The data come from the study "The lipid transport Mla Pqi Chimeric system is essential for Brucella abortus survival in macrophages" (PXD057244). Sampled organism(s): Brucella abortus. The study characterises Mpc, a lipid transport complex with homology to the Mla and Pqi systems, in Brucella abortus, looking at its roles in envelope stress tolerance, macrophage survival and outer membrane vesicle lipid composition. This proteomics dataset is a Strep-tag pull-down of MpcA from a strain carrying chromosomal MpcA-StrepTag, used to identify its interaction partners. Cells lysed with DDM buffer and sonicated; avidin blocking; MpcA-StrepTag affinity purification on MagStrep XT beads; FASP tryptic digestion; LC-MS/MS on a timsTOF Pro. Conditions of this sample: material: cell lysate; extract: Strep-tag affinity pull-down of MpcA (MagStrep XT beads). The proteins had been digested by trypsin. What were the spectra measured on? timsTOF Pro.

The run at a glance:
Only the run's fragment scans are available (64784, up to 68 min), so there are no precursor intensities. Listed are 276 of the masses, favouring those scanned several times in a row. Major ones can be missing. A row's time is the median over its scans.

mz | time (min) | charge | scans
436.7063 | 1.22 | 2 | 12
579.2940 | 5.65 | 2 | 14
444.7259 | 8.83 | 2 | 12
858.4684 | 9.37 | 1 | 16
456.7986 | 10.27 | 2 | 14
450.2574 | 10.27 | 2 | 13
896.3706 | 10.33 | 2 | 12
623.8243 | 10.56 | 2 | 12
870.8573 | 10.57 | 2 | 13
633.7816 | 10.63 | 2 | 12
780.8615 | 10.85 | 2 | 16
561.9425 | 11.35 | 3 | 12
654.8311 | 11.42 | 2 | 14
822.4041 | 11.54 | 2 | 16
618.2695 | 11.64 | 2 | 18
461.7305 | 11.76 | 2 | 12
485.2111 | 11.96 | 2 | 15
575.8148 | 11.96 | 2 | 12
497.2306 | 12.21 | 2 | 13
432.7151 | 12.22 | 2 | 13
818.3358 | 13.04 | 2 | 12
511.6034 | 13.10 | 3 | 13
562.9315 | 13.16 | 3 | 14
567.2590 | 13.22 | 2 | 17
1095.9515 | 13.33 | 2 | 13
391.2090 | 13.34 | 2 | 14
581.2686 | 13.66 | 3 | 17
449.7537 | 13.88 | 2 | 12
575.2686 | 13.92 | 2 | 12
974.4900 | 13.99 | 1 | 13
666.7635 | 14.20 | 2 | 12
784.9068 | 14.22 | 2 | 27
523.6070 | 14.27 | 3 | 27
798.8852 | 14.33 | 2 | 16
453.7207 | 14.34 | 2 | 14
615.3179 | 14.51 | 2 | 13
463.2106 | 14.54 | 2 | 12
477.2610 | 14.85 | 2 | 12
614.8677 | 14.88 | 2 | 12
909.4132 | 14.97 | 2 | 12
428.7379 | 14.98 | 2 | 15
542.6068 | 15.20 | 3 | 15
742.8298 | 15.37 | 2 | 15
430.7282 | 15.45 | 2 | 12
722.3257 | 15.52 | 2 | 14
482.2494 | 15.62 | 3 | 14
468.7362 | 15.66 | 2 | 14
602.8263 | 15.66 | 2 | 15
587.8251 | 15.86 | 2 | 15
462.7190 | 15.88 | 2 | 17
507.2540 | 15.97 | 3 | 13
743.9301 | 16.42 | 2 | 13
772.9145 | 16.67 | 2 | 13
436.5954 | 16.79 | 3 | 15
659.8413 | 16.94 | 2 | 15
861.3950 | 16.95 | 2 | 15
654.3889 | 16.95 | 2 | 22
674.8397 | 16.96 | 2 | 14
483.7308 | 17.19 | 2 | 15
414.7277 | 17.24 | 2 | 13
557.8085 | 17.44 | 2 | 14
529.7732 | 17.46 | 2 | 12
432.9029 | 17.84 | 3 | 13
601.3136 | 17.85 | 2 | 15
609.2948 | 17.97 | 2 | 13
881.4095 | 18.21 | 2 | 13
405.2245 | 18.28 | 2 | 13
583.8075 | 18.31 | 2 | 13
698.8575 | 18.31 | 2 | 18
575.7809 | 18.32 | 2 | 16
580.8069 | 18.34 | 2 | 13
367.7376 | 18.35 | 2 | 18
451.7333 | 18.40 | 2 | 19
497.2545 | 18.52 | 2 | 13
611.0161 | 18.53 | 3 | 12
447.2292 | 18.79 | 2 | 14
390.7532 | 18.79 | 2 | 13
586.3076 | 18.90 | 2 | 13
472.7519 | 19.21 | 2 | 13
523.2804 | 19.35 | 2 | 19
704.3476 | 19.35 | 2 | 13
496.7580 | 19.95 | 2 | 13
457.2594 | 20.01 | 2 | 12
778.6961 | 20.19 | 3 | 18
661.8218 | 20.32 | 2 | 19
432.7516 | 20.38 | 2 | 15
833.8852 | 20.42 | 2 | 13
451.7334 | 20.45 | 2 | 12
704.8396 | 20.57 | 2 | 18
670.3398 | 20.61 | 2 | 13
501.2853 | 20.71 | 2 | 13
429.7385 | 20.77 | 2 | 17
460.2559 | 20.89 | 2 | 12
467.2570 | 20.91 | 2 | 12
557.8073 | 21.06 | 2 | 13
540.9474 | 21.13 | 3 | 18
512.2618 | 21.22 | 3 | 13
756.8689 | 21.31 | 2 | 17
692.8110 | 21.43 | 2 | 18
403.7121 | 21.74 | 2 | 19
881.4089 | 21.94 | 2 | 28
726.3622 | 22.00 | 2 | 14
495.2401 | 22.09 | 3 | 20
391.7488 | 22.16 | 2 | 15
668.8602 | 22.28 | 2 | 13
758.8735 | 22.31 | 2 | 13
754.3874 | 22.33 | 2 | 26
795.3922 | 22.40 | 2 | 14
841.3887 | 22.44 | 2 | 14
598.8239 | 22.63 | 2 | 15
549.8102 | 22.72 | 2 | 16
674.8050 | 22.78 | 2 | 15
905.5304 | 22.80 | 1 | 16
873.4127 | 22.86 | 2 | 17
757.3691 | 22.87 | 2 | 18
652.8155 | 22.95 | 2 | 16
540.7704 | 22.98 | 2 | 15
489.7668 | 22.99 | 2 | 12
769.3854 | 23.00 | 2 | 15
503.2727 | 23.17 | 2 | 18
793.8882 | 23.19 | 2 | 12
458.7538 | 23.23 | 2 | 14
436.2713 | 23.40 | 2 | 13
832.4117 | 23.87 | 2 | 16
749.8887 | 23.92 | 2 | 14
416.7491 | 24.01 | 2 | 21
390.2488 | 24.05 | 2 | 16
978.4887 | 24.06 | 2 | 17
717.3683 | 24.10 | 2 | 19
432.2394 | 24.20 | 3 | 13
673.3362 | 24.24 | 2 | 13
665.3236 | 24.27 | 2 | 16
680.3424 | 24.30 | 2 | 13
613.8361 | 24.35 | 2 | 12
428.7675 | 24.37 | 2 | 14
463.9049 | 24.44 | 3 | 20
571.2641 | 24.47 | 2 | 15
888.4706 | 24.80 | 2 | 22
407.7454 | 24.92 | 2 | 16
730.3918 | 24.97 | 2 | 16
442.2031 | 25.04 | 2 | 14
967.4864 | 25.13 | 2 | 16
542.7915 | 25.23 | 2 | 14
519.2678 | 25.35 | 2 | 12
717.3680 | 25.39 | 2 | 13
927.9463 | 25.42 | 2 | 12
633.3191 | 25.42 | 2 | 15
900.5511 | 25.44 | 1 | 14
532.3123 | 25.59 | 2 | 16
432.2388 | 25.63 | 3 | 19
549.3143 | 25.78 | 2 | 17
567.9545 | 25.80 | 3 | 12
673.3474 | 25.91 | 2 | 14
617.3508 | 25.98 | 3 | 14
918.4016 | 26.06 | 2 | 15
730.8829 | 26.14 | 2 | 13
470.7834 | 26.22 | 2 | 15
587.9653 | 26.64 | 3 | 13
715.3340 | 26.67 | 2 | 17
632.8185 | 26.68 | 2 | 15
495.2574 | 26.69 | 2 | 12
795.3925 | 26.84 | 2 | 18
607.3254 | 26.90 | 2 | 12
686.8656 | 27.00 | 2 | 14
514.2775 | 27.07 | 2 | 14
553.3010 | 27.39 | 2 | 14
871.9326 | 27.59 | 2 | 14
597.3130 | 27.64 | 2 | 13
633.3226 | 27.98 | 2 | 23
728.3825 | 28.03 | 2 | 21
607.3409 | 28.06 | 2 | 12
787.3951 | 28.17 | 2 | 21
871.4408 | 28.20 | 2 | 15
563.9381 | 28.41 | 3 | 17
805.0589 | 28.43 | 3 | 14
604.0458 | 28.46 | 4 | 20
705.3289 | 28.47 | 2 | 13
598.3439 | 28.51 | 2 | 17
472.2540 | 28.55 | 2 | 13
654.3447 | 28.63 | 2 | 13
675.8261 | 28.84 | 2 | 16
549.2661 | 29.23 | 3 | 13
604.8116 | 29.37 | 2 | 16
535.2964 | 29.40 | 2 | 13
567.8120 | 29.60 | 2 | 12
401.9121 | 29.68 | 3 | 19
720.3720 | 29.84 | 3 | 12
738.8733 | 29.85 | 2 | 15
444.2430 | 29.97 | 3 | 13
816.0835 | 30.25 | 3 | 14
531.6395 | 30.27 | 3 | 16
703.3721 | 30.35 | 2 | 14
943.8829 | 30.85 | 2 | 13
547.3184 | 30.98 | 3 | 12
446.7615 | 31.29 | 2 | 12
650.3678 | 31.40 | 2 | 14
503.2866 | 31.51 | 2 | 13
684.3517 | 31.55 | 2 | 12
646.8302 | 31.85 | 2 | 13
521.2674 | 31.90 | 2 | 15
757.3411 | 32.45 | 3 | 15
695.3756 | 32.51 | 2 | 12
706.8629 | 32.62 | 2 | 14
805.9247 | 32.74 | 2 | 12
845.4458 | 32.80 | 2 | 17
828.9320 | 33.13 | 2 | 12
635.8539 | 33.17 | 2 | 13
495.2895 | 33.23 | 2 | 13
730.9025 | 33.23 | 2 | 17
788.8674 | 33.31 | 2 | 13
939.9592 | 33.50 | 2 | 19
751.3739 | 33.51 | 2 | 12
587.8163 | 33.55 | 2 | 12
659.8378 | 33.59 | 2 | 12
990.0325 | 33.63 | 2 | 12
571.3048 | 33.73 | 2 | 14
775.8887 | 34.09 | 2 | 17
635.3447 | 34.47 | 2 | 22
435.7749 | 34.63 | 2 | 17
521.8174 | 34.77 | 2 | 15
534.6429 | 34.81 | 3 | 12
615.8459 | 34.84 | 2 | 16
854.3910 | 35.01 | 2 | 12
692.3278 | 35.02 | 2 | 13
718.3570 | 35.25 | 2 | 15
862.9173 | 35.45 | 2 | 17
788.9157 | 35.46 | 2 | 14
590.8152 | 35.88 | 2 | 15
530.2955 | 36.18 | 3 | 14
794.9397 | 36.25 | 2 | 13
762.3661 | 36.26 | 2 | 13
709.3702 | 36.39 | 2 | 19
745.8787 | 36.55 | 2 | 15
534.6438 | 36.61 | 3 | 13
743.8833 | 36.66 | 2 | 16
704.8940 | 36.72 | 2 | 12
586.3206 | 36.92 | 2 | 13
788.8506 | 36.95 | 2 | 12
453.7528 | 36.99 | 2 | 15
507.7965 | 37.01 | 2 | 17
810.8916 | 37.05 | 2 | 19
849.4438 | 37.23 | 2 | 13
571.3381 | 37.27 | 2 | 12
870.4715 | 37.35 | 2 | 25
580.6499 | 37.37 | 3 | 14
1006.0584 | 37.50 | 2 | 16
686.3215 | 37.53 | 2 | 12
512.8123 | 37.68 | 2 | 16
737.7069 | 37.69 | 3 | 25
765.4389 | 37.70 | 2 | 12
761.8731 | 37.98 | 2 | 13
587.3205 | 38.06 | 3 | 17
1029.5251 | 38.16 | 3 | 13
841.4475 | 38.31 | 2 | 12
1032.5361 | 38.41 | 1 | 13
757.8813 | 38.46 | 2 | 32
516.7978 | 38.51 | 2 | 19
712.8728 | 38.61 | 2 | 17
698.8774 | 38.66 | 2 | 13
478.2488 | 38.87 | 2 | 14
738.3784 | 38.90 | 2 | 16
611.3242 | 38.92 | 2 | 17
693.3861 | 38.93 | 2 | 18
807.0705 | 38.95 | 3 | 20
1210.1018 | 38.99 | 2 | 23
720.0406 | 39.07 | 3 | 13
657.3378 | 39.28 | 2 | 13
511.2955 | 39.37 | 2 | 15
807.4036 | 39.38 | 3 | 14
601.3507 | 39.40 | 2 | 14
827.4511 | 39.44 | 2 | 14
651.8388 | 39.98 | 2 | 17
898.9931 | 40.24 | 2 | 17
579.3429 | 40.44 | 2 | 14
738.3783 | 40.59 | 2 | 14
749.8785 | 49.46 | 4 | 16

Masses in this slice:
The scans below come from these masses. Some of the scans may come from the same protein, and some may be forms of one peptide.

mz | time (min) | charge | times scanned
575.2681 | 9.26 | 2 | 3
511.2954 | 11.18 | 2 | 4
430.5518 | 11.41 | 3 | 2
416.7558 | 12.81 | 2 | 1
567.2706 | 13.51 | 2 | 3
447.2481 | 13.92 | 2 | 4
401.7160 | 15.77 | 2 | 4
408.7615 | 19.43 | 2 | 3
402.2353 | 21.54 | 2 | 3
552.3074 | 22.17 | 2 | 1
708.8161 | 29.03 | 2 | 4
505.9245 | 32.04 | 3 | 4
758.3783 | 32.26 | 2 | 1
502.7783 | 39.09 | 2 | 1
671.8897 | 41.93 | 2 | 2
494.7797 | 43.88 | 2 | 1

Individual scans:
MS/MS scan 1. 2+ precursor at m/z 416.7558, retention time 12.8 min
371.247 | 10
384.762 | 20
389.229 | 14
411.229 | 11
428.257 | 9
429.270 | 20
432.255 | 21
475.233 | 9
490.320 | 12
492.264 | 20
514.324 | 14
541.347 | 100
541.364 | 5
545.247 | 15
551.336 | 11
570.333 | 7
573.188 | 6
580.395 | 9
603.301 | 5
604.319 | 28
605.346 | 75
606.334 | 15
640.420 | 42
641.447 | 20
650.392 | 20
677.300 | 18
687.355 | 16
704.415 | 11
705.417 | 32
Ions assigned:
y4: 492.264
y5: 605.346
y6: 704.415
y4-NH3: 475.233
y5-CH4SO: 541.347
Rank 1: KVLGM[Oxidation]IR
Estimated probability: 98%
Other possibilities: none found
From: Arsenate reductase (BruAb1_0995, Q57DD9)

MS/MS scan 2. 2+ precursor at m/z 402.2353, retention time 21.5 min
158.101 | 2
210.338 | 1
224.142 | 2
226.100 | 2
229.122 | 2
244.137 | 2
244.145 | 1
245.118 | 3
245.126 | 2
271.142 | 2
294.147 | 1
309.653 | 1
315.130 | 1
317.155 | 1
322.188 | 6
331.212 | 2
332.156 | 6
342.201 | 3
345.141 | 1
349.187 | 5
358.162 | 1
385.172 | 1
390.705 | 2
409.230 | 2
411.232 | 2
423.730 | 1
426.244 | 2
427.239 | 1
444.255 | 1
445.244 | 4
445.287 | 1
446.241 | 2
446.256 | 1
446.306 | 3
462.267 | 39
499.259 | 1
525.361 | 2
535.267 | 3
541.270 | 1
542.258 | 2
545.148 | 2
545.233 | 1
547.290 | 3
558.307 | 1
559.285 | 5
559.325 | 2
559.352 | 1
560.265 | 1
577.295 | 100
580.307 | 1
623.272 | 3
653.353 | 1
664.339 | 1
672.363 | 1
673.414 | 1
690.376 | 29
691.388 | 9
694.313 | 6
Ions assigned:
y3: 349.187
y4: 462.267
y5: 577.295
y6: 690.376
b3: 342.201
y2-H2O: 244.137
y2-NH3: 245.126
y3-NH3: 332.156
y4-H2O: 444.255
y4-NH3: 445.244
y5-H2O: 559.285
y5-NH3: 560.265
y6-H2O: 672.363
Rank 1: IIDLSSR
Estimated probability: 99%
Other possibilities: none found
From: Hypothetical lipoprotein (BruAb1_1361, Q57CE2)

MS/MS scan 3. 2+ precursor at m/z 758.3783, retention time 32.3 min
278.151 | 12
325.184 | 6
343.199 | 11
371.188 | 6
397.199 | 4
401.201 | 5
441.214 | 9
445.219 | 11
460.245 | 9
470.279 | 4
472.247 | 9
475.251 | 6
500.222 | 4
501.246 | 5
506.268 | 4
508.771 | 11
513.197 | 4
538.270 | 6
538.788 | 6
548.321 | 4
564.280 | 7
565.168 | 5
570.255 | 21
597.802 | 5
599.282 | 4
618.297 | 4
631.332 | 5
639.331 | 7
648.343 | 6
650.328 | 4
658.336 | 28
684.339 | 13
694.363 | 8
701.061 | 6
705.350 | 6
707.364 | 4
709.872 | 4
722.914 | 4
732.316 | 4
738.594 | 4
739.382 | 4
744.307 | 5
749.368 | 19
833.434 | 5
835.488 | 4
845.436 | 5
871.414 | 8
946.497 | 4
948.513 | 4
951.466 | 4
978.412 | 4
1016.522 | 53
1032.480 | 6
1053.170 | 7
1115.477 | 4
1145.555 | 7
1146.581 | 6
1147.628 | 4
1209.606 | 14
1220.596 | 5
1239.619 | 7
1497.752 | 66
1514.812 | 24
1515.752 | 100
Ions assigned:
y2: 278.151
y3: 441.214
y4: 570.255
y7++: 460.245
y8: 1016.522
y8++: 508.771
y9: 1145.555
y11++: 658.336
b4: 371.188
b5: 500.222
b9: 946.497
b10++: 538.270
y9-H2O++: 564.280
b11-H2O: 1220.596
precursor-H2O++: 749.368
Rank 1: EAGIEPHVIEYMK
Estimated probability: 99%
Other possibilities: none found
From: Arsenate reductase (BruAb1_0995, Q57DD9)

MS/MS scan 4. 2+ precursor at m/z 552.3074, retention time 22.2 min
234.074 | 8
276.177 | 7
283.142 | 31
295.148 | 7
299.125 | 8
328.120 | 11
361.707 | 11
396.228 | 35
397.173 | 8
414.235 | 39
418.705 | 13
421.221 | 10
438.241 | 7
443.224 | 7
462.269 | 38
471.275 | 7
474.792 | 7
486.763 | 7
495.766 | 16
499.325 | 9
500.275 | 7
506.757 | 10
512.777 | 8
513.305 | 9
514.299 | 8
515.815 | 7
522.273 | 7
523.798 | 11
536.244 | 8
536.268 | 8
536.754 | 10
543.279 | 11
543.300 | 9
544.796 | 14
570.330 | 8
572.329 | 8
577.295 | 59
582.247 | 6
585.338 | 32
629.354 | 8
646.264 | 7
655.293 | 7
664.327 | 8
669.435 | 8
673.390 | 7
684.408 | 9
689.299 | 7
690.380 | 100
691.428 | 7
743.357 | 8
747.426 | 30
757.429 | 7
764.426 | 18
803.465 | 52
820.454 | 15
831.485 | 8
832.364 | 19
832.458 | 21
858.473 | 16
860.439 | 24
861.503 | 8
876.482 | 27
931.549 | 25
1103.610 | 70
Against scan 2, the neutral mass is about 300.14 Da heavier. The peaks in common include scan 2's y4, y5 and y6.
Ions assigned:
y4: 462.269
y5: 577.295
y6: 690.380
y7: 803.465
y8: 931.549
y9++: 523.798
b4: 414.235
b3-H2O: 283.142
b4-H2O: 396.228
precursor-H2O++: 543.300
precursor: 1103.610
Rank 1: GDKIIDLSSR
Estimated probability: 99%
Other possibilities: none found
From: Hypothetical lipoprotein (BruAb1_1361, Q57CE2)

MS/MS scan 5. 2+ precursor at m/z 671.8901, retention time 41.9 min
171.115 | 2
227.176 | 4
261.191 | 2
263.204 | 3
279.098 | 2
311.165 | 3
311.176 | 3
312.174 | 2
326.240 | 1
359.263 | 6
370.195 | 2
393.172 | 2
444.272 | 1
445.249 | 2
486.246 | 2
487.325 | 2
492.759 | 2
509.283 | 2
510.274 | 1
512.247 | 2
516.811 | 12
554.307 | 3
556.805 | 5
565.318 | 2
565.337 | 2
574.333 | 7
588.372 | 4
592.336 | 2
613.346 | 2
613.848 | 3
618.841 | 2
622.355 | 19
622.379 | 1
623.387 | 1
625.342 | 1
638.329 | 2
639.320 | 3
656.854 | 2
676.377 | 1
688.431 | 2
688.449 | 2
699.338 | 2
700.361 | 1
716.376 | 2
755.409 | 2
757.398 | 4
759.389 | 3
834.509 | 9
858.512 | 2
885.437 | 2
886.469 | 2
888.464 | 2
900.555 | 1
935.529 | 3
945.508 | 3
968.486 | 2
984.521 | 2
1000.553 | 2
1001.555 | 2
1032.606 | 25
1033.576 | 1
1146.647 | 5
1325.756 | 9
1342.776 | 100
Ions assigned:
y3: 359.263
y4: 487.325
y5: 588.372
y7: 834.509
y9: 1032.606
y9++: 516.811
y10: 1146.647
y11++: 622.355
b3: 311.176
b7: 755.409
b9: 984.521
y10-NH3++: 565.318
y11-H2O++: 613.346
y11-NH3++: 613.848
b6-H2O: 638.329
b6-NH3: 639.320
precursor: 1342.776
Rank 1: VPNPTFVTQVLK
Estimated probability: 99%
Other possibilities: none found
From: Hypothetical lipoprotein (BruAb1_1361, Q57CE2)

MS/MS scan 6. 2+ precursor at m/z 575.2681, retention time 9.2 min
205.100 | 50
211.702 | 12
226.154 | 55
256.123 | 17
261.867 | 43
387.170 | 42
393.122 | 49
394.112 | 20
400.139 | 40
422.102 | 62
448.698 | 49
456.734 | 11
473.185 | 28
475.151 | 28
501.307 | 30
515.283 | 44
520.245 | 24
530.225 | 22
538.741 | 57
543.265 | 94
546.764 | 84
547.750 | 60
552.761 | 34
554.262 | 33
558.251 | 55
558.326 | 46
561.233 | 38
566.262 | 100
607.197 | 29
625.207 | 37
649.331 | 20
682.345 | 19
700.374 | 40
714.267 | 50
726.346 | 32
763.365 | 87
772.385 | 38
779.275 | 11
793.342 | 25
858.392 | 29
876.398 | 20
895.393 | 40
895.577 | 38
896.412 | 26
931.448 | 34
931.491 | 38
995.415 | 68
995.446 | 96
Ions assigned:
y4: 501.307
y6: 763.365
y8: 995.446
y9++: 546.764
b4: 387.170
y2-H2O: 226.154
y7-H2O: 876.398
precursor-CH4SO++: 543.265
precursor-H2O++: 566.262
int MDM[Oxidation]: 394.112
Rank 1: GPTMDM[Oxidation]EKPK
Estimated probability: 90%
Other possibilities: none found
From: Hypothetical lipoprotein (BruAb1_1361, Q57CE2)

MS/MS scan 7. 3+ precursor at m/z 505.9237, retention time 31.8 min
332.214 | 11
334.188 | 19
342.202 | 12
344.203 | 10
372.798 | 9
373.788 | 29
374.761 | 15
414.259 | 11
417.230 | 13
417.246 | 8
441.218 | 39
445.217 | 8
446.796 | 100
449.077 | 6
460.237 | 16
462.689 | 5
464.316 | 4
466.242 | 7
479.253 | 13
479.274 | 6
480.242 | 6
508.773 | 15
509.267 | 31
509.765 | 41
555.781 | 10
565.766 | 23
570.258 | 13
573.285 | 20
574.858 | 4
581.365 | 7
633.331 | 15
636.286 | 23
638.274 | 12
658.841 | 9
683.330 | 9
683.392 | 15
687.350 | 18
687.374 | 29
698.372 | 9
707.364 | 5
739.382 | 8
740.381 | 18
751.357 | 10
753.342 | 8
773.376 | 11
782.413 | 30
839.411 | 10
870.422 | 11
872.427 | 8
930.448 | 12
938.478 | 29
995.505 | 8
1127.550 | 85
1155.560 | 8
Same neutral mass as scan 3, in a different charge state and at about the same time. Shared peaks include that scan's y3, y4, y7++ and y8++.
Ions assigned:
y3: 441.218
y4: 570.258
y5: 683.330
y6: 782.413
y7++: 460.237
y8++: 508.773
y9++: 573.285
y9-H2O: 1127.550
int PHV: 334.188
int VIE: 342.202
Rank 1: EAGIEPHVIEYMK
Estimated probability: 99%
Other possibilities: none found
From: Arsenate reductase (BruAb1_0995, Q57DD9)

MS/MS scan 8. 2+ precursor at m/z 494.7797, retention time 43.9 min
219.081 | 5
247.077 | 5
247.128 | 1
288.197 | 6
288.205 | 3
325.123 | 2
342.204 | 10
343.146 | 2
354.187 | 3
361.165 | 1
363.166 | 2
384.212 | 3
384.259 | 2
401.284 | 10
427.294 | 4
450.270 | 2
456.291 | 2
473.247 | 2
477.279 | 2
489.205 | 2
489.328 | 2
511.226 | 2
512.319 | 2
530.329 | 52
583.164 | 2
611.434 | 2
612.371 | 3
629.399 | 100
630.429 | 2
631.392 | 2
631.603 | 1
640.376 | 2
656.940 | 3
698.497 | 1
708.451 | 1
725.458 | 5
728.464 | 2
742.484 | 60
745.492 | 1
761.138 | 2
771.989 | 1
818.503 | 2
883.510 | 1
Ions assigned:
y2: 288.205
y3: 401.284
y4: 530.329
y5: 629.399
y6: 742.484
b2: 247.077
y3-NH3: 384.259
y4-H2O: 512.319
y5-NH3: 612.371
y6-NH3: 725.458
a2: 219.081
int LVE: 342.204
int MLVE: 473.247
Rank 1: DMLVELLR
Estimated probability: 99%
Other possibilities: none found
From: Arsenate reductase (BruAb1_0995, Q57DD9)

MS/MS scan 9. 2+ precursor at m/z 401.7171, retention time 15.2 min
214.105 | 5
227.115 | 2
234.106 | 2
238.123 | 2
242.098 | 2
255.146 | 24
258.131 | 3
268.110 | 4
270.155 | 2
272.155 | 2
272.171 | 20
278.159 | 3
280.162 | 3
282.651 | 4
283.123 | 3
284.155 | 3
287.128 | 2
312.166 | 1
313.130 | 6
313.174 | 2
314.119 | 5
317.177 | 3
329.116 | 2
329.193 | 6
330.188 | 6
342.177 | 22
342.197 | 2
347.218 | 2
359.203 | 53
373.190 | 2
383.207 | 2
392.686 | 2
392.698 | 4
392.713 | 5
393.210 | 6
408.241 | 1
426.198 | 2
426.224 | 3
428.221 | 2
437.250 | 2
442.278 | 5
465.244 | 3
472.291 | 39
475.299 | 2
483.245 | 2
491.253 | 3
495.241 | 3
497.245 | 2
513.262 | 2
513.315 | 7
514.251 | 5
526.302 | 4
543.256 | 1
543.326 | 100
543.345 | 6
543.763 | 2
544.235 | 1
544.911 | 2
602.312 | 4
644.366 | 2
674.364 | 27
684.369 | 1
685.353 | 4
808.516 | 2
Ions assigned:
y2: 272.171
y3: 359.203
y4: 472.291
y5: 543.326
y6: 674.364
y2-NH3: 255.146
y3-NH3: 342.177
y5-NH3: 526.302
b2-H2O: 242.098
b3-H2O: 313.130
b3-NH3: 314.119
precursor-H2O++: 392.713
Rank 1: QMAISPR
Estimated probability: 99%
Other possibilities: none found
From: Arsenate reductase (BruAb1_0995, Q57DD9)

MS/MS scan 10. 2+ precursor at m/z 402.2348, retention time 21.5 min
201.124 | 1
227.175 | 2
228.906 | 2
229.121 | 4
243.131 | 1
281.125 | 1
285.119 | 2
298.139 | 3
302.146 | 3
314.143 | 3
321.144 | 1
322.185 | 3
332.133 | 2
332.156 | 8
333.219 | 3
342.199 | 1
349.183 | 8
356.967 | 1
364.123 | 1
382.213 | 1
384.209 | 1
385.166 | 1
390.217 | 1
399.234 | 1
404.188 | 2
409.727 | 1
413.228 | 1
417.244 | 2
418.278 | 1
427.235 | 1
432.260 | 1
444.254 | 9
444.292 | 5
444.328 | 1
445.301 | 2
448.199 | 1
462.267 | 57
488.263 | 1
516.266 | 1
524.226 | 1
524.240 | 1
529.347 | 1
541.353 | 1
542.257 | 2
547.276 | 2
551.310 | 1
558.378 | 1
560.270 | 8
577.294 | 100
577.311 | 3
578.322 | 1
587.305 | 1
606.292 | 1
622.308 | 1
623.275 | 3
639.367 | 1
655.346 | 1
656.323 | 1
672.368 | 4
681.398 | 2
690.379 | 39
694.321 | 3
The same precursor as scan 2 and at about the same time. Recurring here: scan 2's b3, y3, y4, y5 and y6.
Ions assigned:
y3: 349.183
y4: 462.267
y5: 577.294
y6: 690.379
b2: 227.175
b3: 342.199
y3-NH3: 332.156
y4-H2O: 444.254
y5-NH3: 560.270
y6-H2O: 672.368
int LS: 201.124
int ID: 229.121
Rank 1: IIDLSSR
Estimated probability: 95%
Other possibilities: none found
From: Hypothetical lipoprotein (BruAb1_1361, Q57CE2)

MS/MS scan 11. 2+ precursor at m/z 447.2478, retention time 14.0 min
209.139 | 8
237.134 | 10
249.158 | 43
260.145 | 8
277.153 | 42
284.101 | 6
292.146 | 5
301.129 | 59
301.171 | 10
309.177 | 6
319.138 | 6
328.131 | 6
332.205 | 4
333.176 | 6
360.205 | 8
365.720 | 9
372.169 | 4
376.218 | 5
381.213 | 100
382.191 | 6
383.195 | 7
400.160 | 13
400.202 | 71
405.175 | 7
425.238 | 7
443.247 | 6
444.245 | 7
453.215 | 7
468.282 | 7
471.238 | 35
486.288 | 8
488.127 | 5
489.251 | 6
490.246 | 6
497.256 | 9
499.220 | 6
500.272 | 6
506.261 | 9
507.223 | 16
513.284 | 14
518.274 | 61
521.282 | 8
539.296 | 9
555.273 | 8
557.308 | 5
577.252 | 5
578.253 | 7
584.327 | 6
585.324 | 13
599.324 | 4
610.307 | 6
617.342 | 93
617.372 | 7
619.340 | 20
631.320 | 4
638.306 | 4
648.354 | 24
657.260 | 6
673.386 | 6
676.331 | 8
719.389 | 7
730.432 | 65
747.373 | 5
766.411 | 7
Ions assigned:
y3: 381.213
y4: 518.274
y5: 617.342
y5++: 309.177
y6: 730.432
y6++: 365.720
b2: 277.153
b3: 376.218
b4: 513.284
b6: 747.373
a2: 249.158
a6: 719.389
int VH-CO: 209.139
int VH: 237.134
int HY: 301.129
int HYA: 372.169
int VHY: 400.202
int VHYA: 471.238
Rank 1: YIVHYAK
Estimated probability: 98%
Other possibilities: none found
From: Hypothetical lipoprotein (BruAb1_1361, Q57CE2)

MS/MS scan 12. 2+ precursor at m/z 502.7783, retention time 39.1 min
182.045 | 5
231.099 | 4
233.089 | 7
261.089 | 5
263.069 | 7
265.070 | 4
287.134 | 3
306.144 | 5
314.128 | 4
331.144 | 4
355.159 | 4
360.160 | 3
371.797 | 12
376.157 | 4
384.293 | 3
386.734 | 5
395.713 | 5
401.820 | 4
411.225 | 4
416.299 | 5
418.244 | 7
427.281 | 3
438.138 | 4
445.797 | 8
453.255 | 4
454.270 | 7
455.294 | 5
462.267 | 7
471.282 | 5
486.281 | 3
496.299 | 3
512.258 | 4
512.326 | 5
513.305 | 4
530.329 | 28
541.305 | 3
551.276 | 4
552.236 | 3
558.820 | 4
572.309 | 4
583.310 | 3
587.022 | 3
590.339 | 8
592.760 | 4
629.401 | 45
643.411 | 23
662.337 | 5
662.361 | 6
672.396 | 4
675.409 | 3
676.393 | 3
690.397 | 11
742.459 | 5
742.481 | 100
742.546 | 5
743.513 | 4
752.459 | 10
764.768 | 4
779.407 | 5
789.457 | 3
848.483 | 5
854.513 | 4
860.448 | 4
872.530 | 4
Compared with scan 8, this peptide measures about 16.00 Da heavier. Shared peaks include that scan's y4, y5 and y6. Moved by the same mass: that scan's b2 to 263.069.
Ions assigned:
y4: 530.329
y5: 629.401
y6: 742.481
b2: 263.069
b3: 376.157
y4-H2O: 512.326
y4-NH3: 513.305
b4-CH4SO: 411.225
Rank 1: DM[Oxidation]LVELLR
Estimated probability: 90%
Other possibilities: none found
From: Arsenate reductase (BruAb1_0995, Q57DD9)

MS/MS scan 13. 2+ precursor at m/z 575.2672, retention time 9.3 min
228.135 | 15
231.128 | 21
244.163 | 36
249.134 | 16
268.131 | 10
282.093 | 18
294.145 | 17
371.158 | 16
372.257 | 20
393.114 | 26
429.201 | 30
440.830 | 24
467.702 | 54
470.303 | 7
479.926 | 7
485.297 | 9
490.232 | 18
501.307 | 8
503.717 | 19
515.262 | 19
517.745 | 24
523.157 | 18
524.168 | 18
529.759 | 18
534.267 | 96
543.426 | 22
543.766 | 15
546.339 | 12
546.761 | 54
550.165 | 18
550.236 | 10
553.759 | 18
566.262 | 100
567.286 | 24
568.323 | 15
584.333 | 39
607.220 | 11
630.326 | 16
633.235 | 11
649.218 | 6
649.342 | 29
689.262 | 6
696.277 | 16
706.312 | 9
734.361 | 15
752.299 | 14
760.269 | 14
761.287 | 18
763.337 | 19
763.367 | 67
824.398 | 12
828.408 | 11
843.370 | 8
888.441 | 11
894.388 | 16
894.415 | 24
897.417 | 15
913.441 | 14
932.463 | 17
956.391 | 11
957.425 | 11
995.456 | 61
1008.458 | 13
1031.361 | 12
The same precursor as scan 6 and at about the same time. Recurring here: that scan's y4, y6, y8 and y9++.
Ions assigned:
y2: 244.163
y3: 372.257
y4: 501.307
y6: 763.367
y7: 894.415
y8: 995.456
y9++: 546.761
y5-H2O: 630.326
b7-H2O: 760.269
a3: 228.135
precursor-H2O++: 566.262
int MDM[Oxidation]E: 523.157
Rank 1: GPTMDM[Oxidation]EKPK
Estimated probability: 99%
Other possibilities: none found
From: Hypothetical lipoprotein (BruAb1_1361, Q57CE2)

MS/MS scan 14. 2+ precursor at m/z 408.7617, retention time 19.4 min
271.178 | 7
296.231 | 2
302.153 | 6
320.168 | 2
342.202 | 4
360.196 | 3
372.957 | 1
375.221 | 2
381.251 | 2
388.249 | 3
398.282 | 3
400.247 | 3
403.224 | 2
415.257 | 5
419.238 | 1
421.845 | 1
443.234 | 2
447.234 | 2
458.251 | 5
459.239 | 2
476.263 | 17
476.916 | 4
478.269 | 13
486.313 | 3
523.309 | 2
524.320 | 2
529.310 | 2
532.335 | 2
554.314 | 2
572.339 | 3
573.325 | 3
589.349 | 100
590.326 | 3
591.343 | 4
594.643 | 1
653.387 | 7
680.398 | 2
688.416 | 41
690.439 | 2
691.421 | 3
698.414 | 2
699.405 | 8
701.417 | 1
Ions assigned:
y3: 419.238
y4: 476.263
y5: 589.349
y6: 688.416
b4: 398.282
b5: 529.310
y2-NH3: 271.178
y4-H2O: 458.251
y4-NH3: 459.239
b4-NH3: 381.251
precursor-NH3++: 400.247
int LGM: 302.153
Rank 1: KVLGMIR
Estimated probability: 99%
Other possibilities: none found
From: Arsenate reductase (BruAb1_0995, Q57DD9)

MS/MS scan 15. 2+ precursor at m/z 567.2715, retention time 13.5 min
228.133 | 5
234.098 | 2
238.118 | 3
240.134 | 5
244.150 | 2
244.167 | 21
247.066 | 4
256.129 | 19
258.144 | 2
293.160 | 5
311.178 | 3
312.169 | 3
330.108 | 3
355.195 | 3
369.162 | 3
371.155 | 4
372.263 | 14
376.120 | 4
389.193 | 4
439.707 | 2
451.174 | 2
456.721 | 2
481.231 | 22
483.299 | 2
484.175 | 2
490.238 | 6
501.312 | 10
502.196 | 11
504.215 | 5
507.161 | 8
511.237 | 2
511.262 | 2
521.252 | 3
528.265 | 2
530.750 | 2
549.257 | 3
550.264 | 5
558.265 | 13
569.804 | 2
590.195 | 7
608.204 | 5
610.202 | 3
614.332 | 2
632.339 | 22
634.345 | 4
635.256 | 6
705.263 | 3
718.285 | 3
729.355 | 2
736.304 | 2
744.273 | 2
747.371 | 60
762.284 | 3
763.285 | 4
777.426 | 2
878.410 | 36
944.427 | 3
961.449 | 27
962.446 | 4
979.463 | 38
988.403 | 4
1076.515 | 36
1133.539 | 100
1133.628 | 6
Against scan 13, this peptide measures about 15.99 Da lighter. The peaks in common include scan 13's y2, y3 and y4. Moved by the same mass: that scan's y6 to 747.371, y7 to 878.410, y8 to 979.463.
Ions assigned:
y2: 244.167
y3: 372.263
y4: 501.312
y5: 632.339
y6: 747.371
y7: 878.410
y7++: 439.707
y8: 979.463
y8++: 490.238
y9: 1076.515
b3: 256.129
b5: 502.196
b7: 762.284
y4-H2O: 483.299
y5-H2O: 614.332
y6-H2O: 729.355
y8-H2O: 961.449
y8-NH3: 962.446
y8-H2O++: 481.231
b3-H2O: 238.118
b4-H2O: 369.162
b7-H2O: 744.273
a3: 228.133
precursor-H2O++: 558.265
precursor: 1133.539
int EK-H2O: 240.134
int EK: 258.144
int DME: 376.120
int DMEK: 504.215
int MDME: 507.161
int PTMDME: 705.263
Rank 1: GPTMDMEKPK
Estimated probability: 99%
Other possibilities: none found
From: Hypothetical lipoprotein (BruAb1_1361, Q57CE2)

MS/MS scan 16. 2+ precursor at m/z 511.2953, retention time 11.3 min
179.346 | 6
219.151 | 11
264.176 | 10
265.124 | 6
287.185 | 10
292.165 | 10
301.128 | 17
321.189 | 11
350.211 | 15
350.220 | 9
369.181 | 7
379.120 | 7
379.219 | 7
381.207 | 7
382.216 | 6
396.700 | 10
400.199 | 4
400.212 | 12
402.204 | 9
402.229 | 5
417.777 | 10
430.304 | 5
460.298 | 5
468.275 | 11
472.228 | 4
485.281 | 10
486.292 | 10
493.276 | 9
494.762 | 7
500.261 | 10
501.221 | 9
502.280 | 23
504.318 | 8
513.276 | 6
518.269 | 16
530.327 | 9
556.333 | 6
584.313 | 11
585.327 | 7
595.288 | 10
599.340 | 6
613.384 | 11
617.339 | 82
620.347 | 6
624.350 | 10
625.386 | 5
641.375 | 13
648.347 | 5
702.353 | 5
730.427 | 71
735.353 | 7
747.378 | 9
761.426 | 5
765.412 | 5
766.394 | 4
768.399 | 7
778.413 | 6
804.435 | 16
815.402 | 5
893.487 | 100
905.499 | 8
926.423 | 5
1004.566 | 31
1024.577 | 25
Relative to scan 11, this peptide measures about 128.10 Da heavier. Shared peaks include that scan's y3, y4, y5 and y6. Moved by the same mass: that scan's b3 to 504.318 (b4 here), b4 to 641.375 (b5 here).
Ions assigned:
y3: 381.207
y4: 518.269
y5: 617.339
y6: 730.427
y7: 893.487
b2: 292.165
b4: 504.318
b5: 641.375
b5++: 321.189
b6: 804.435
y4-H2O: 500.261
b5-NH3: 624.350
a2: 264.176
a5: 613.384
int HY: 301.128
int IVH: 350.220
int VHY: 400.199
Rank 1: KYIVHYAK
Estimated probability: 99%
Other possibilities: none found
From: Hypothetical lipoprotein (BruAb1_1361, Q57CE2)

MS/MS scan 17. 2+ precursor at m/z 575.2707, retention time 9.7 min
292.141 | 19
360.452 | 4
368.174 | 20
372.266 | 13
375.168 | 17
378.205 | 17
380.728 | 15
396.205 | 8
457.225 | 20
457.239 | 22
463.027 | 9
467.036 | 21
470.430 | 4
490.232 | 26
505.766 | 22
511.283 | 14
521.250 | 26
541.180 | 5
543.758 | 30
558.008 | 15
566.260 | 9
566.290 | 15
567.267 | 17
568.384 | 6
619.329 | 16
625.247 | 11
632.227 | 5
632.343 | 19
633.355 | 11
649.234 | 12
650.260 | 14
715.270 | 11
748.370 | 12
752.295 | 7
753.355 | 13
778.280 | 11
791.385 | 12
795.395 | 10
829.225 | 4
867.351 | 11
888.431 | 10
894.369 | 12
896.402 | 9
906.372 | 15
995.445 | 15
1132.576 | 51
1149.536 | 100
Relative to scan 15, this peptide measures about 16.00 Da heavier. The peaks in common include scan 15's y3 and y5. Shifted by that mass: that scan's b7 to 778.280, y8 to 995.445.
Ions assigned:
y3: 372.266
y5: 632.343
y8: 995.445
b6: 649.234
b7: 778.280
b8: 906.372
precursor-H2O++: 566.260
precursor: 1149.536
Rank 1: GPTM[Oxidation]DMEKPK
Estimated probability: 85%
Other possibilities: none found
From: Hypothetical lipoprotein (BruAb1_1361, Q57CE2)

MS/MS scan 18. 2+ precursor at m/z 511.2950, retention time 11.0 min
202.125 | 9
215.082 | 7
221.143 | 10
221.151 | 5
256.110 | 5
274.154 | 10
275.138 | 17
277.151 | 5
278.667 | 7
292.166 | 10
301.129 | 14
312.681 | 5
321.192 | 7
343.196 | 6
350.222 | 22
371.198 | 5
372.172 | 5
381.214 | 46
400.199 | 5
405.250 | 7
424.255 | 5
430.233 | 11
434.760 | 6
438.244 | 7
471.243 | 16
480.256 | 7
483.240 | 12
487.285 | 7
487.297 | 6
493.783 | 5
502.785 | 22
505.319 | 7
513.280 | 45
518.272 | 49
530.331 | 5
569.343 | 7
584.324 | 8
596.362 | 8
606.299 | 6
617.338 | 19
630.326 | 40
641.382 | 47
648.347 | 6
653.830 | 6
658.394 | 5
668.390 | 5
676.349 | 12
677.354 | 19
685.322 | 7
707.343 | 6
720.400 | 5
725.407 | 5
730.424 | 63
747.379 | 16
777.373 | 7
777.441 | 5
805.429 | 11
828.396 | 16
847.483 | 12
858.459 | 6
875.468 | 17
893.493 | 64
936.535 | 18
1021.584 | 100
The same precursor as scan 16 and at about the same time. The peaks in common include that scan's b2, b5, b5++, y3, y4, y5, y6 and y7.
Ions assigned:
y3: 381.214
y4: 518.272
y5: 617.338
y6: 730.424
y7: 893.493
b2: 292.166
b3: 405.250
b5: 641.382
b5++: 321.192
b7: 875.468
b7++: 438.244
b2-H2O: 274.154
b2-NH3: 275.138
b4-NH3: 487.297
b5-NH3++: 312.681
b7-NH3: 858.459
a7: 847.483
precursor-NH3++: 502.785
precursor: 1021.584
int HY: 301.129
int IVH: 350.222
int VHY: 400.199
int YIVH: 513.280
Rank 1: KYIVHYAK
Estimated probability: 99%
Other possibilities: none found
From: Hypothetical lipoprotein (BruAb1_1361, Q57CE2)

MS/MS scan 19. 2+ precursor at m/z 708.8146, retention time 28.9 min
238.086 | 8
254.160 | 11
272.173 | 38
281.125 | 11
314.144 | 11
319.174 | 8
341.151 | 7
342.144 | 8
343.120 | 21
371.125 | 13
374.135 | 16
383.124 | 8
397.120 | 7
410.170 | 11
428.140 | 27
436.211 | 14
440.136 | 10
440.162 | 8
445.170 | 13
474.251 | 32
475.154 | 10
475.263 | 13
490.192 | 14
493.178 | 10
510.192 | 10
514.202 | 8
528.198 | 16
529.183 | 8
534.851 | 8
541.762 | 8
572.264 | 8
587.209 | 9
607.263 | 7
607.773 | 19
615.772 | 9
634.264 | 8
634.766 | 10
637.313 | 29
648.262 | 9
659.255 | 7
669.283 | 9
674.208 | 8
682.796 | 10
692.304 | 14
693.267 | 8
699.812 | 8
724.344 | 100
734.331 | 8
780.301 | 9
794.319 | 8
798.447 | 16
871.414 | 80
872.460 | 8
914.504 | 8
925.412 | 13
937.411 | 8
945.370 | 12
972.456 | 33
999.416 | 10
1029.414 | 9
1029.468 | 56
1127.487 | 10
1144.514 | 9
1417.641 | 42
Ions assigned:
y2: 272.173
y4: 474.251
y5: 637.313
y6: 724.344
y7: 871.414
y7++: 436.211
y8: 972.456
y9: 1029.468
y10++: 572.264
y11++: 615.772
b5: 445.170
b8: 780.301
y2-H2O: 254.160
y11-NH3++: 607.263
b4-NH3: 371.125
b5-NH3: 428.140
b6-H2O: 528.198
b6-NH3: 529.183
precursor-H2O++: 699.812
Rank 1: ADSNGTFSYAMPR
Estimated probability: 99%
Other possibilities: none found
From: Hypothetical lipoprotein (BruAb1_1361, Q57CE2)

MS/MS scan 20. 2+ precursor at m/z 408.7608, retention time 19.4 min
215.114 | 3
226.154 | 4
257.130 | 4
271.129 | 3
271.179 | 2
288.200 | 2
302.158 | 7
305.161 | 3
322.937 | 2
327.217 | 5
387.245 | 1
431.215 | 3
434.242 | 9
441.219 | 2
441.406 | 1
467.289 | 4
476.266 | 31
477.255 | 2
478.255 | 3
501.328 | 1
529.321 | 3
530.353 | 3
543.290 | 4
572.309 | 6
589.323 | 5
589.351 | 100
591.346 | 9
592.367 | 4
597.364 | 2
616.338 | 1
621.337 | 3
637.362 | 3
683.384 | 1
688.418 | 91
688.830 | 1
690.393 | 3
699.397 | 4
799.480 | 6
The same precursor as scan 14 and at about the same time. Recurring here: scan 14's b5, y4, y5 and y6.
Ions assigned:
y2: 288.200
y4: 476.266
y5: 589.351
y6: 688.418
b5: 529.321
y2-NH3: 271.179
Rank 1: KVLGMIR
Estimated probability: 99%
Other possibilities: none found
From: Arsenate reductase (BruAb1_0995, Q57DD9)

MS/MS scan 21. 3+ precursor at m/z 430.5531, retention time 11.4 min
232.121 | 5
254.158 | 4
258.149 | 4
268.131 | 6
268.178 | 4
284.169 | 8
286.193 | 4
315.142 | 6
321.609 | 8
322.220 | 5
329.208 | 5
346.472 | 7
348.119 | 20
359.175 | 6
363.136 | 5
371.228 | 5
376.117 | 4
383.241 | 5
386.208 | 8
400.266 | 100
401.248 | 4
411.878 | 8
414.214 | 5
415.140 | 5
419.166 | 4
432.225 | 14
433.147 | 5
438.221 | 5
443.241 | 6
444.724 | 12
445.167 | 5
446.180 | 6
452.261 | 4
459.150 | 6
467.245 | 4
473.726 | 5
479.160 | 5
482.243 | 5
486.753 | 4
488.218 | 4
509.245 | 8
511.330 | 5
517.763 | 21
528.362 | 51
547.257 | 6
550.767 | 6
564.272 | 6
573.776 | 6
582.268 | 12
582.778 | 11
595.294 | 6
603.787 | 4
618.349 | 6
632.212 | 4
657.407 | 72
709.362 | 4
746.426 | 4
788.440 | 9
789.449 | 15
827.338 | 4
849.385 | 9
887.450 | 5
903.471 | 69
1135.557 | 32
Against scan 15, this peptide measures about 156.11 Da heavier. Shifted by that mass: scan 15's y2 to 400.266 (y3 here), y3 to 528.362 (y4 here), y4 to 657.407 (y5 here), y5 to 788.440 (y6 here), y6 to 903.471 (y7 here).
Ions assigned:
y3: 400.266
y4: 528.362
y5: 657.407
y5++: 329.208
y6: 788.440
y7: 903.471
y8++: 517.763
y9: 1135.557
y2-NH3: 286.193
y3-NH3: 383.241
y4-NH3: 511.330
y6-NH3++: 386.208
y7-H2O++: 443.241
y8-NH3++: 509.245
int DME: 376.117
int TMDM: 479.160
Rank 1: GPTMDMEKPKR
Estimated probability: 90%
Other possibilities: none found
From: Hypothetical lipoprotein (BruAb1_1361, Q57CE2)

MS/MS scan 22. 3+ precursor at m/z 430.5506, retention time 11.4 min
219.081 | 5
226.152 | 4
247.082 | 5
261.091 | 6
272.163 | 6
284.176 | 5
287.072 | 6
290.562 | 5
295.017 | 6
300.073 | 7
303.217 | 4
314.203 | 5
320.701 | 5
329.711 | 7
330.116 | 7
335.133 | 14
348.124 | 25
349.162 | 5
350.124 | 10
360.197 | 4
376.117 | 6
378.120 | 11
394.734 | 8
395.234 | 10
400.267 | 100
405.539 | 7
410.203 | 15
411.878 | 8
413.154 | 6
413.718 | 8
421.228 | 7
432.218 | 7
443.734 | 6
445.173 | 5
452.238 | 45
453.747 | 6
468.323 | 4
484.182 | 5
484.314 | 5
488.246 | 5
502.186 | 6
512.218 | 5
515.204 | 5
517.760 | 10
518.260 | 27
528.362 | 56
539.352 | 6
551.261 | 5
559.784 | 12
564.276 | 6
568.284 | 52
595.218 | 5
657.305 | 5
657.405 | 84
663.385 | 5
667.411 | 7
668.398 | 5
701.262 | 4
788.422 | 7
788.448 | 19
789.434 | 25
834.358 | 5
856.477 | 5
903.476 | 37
Same precursor as scan 21 and at about the same time. The peaks in common include scan 21's y3, y4, y5, y6, y7 and y8++.
Ions assigned:
y2: 303.217
y3: 400.267
y4: 528.362
y5: 657.405
y6: 788.448
y7: 903.476
y7++: 452.238
y8++: 517.760
y9++: 568.284
b5-H2O: 484.182
int ME: 261.091
int TMD: 348.124
int DME: 376.117
int PTMD: 445.173
Rank 1: GPTMDMEKPKR
Estimated probability: 99%
Other possibilities: none found
From: Hypothetical lipoprotein (BruAb1_1361, Q57CE2)

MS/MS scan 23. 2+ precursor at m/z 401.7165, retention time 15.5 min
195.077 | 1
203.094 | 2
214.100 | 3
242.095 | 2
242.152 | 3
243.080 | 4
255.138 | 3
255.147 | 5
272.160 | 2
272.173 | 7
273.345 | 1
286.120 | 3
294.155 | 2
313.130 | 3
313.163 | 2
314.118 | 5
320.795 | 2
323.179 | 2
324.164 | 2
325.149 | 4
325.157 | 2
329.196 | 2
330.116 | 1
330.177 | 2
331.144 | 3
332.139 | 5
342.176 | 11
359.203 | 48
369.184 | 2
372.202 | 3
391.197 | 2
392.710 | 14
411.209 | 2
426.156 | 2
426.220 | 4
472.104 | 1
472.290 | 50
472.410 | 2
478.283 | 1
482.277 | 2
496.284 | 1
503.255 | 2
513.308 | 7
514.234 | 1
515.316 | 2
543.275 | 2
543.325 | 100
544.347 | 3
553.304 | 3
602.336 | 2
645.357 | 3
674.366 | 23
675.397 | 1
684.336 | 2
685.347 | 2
Same precursor as scan 9 and at about the same time. Recurring here: that scan's y2, y3, y4, y5 and y6.
Ions assigned:
y2: 272.173
y3: 359.203
y4: 472.290
y5: 543.325
y6: 674.366
b3: 331.144
y2-NH3: 255.147
y3-NH3: 342.176
b2-H2O: 242.095
b2-NH3: 243.080
b3-H2O: 313.130
b3-NH3: 314.118
b4-H2O: 426.220
b5-NH3: 514.234
precursor-H2O++: 392.710
int AIS: 272.160
Rank 1: QMAISPR
Estimated probability: 99%
Other possibilities: none found
From: Arsenate reductase (BruAb1_0995, Q57DD9)

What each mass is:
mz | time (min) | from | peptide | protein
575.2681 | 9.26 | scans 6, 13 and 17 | GPTMDM[Oxidation]EKPK | Hypothetical lipoprotein (Q57CE2)
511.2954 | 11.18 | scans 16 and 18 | KYIVHYAK | Hypothetical lipoprotein (Q57CE2)
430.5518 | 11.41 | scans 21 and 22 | GPTMDMEKPKR | Hypothetical lipoprotein (Q57CE2)
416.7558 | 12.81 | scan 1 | KVLGM[Oxidation]IR | Arsenate reductase (Q57DD9)
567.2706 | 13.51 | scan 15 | GPTMDMEKPK | Hypothetical lipoprotein (Q57CE2)
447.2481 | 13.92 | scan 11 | YIVHYAK | Hypothetical lipoprotein (Q57CE2)
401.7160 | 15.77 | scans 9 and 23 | QMAISPR | Arsenate reductase (Q57DD9)
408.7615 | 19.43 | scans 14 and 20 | KVLGMIR | Arsenate reductase (Q57DD9)
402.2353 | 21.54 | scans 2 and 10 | IIDLSSR | Hypothetical lipoprotein (Q57CE2)
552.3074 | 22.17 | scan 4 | GDKIIDLSSR | Hypothetical lipoprotein (Q57CE2)
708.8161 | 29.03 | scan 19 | ADSNGTFSYAMPR | Hypothetical lipoprotein (Q57CE2)
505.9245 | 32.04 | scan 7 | EAGIEPHVIEYMK | Arsenate reductase (Q57DD9)
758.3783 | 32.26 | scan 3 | EAGIEPHVIEYMK | Arsenate reductase (Q57DD9)
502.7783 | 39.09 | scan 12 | DM[Oxidation]LVELLR | Arsenate reductase (Q57DD9)
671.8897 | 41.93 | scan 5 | VPNPTFVTQVLK | Hypothetical lipoprotein (Q57CE2)
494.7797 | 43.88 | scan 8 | DMLVELLR | Arsenate reductase (Q57DD9)

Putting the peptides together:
- Scans 1, 3, 7, 8, 9, 12, 14, 20 and 23: 4 peptides of Arsenate reductase (BruAb1_0995, Q57DD9). These scans cover residues 16-35 and 41-55 of its 115 residues.
- Scans 2, 4, 5, 6, 10, 11, 13, 15, 16, 17, 18, 19, 21 and 22: 8 peptides of Hypothetical lipoprotein (BruAb1_1361, Q57CE2). These scans cover residues 51-61, 67-76, 116-123 and 188-212 of its 252 residues.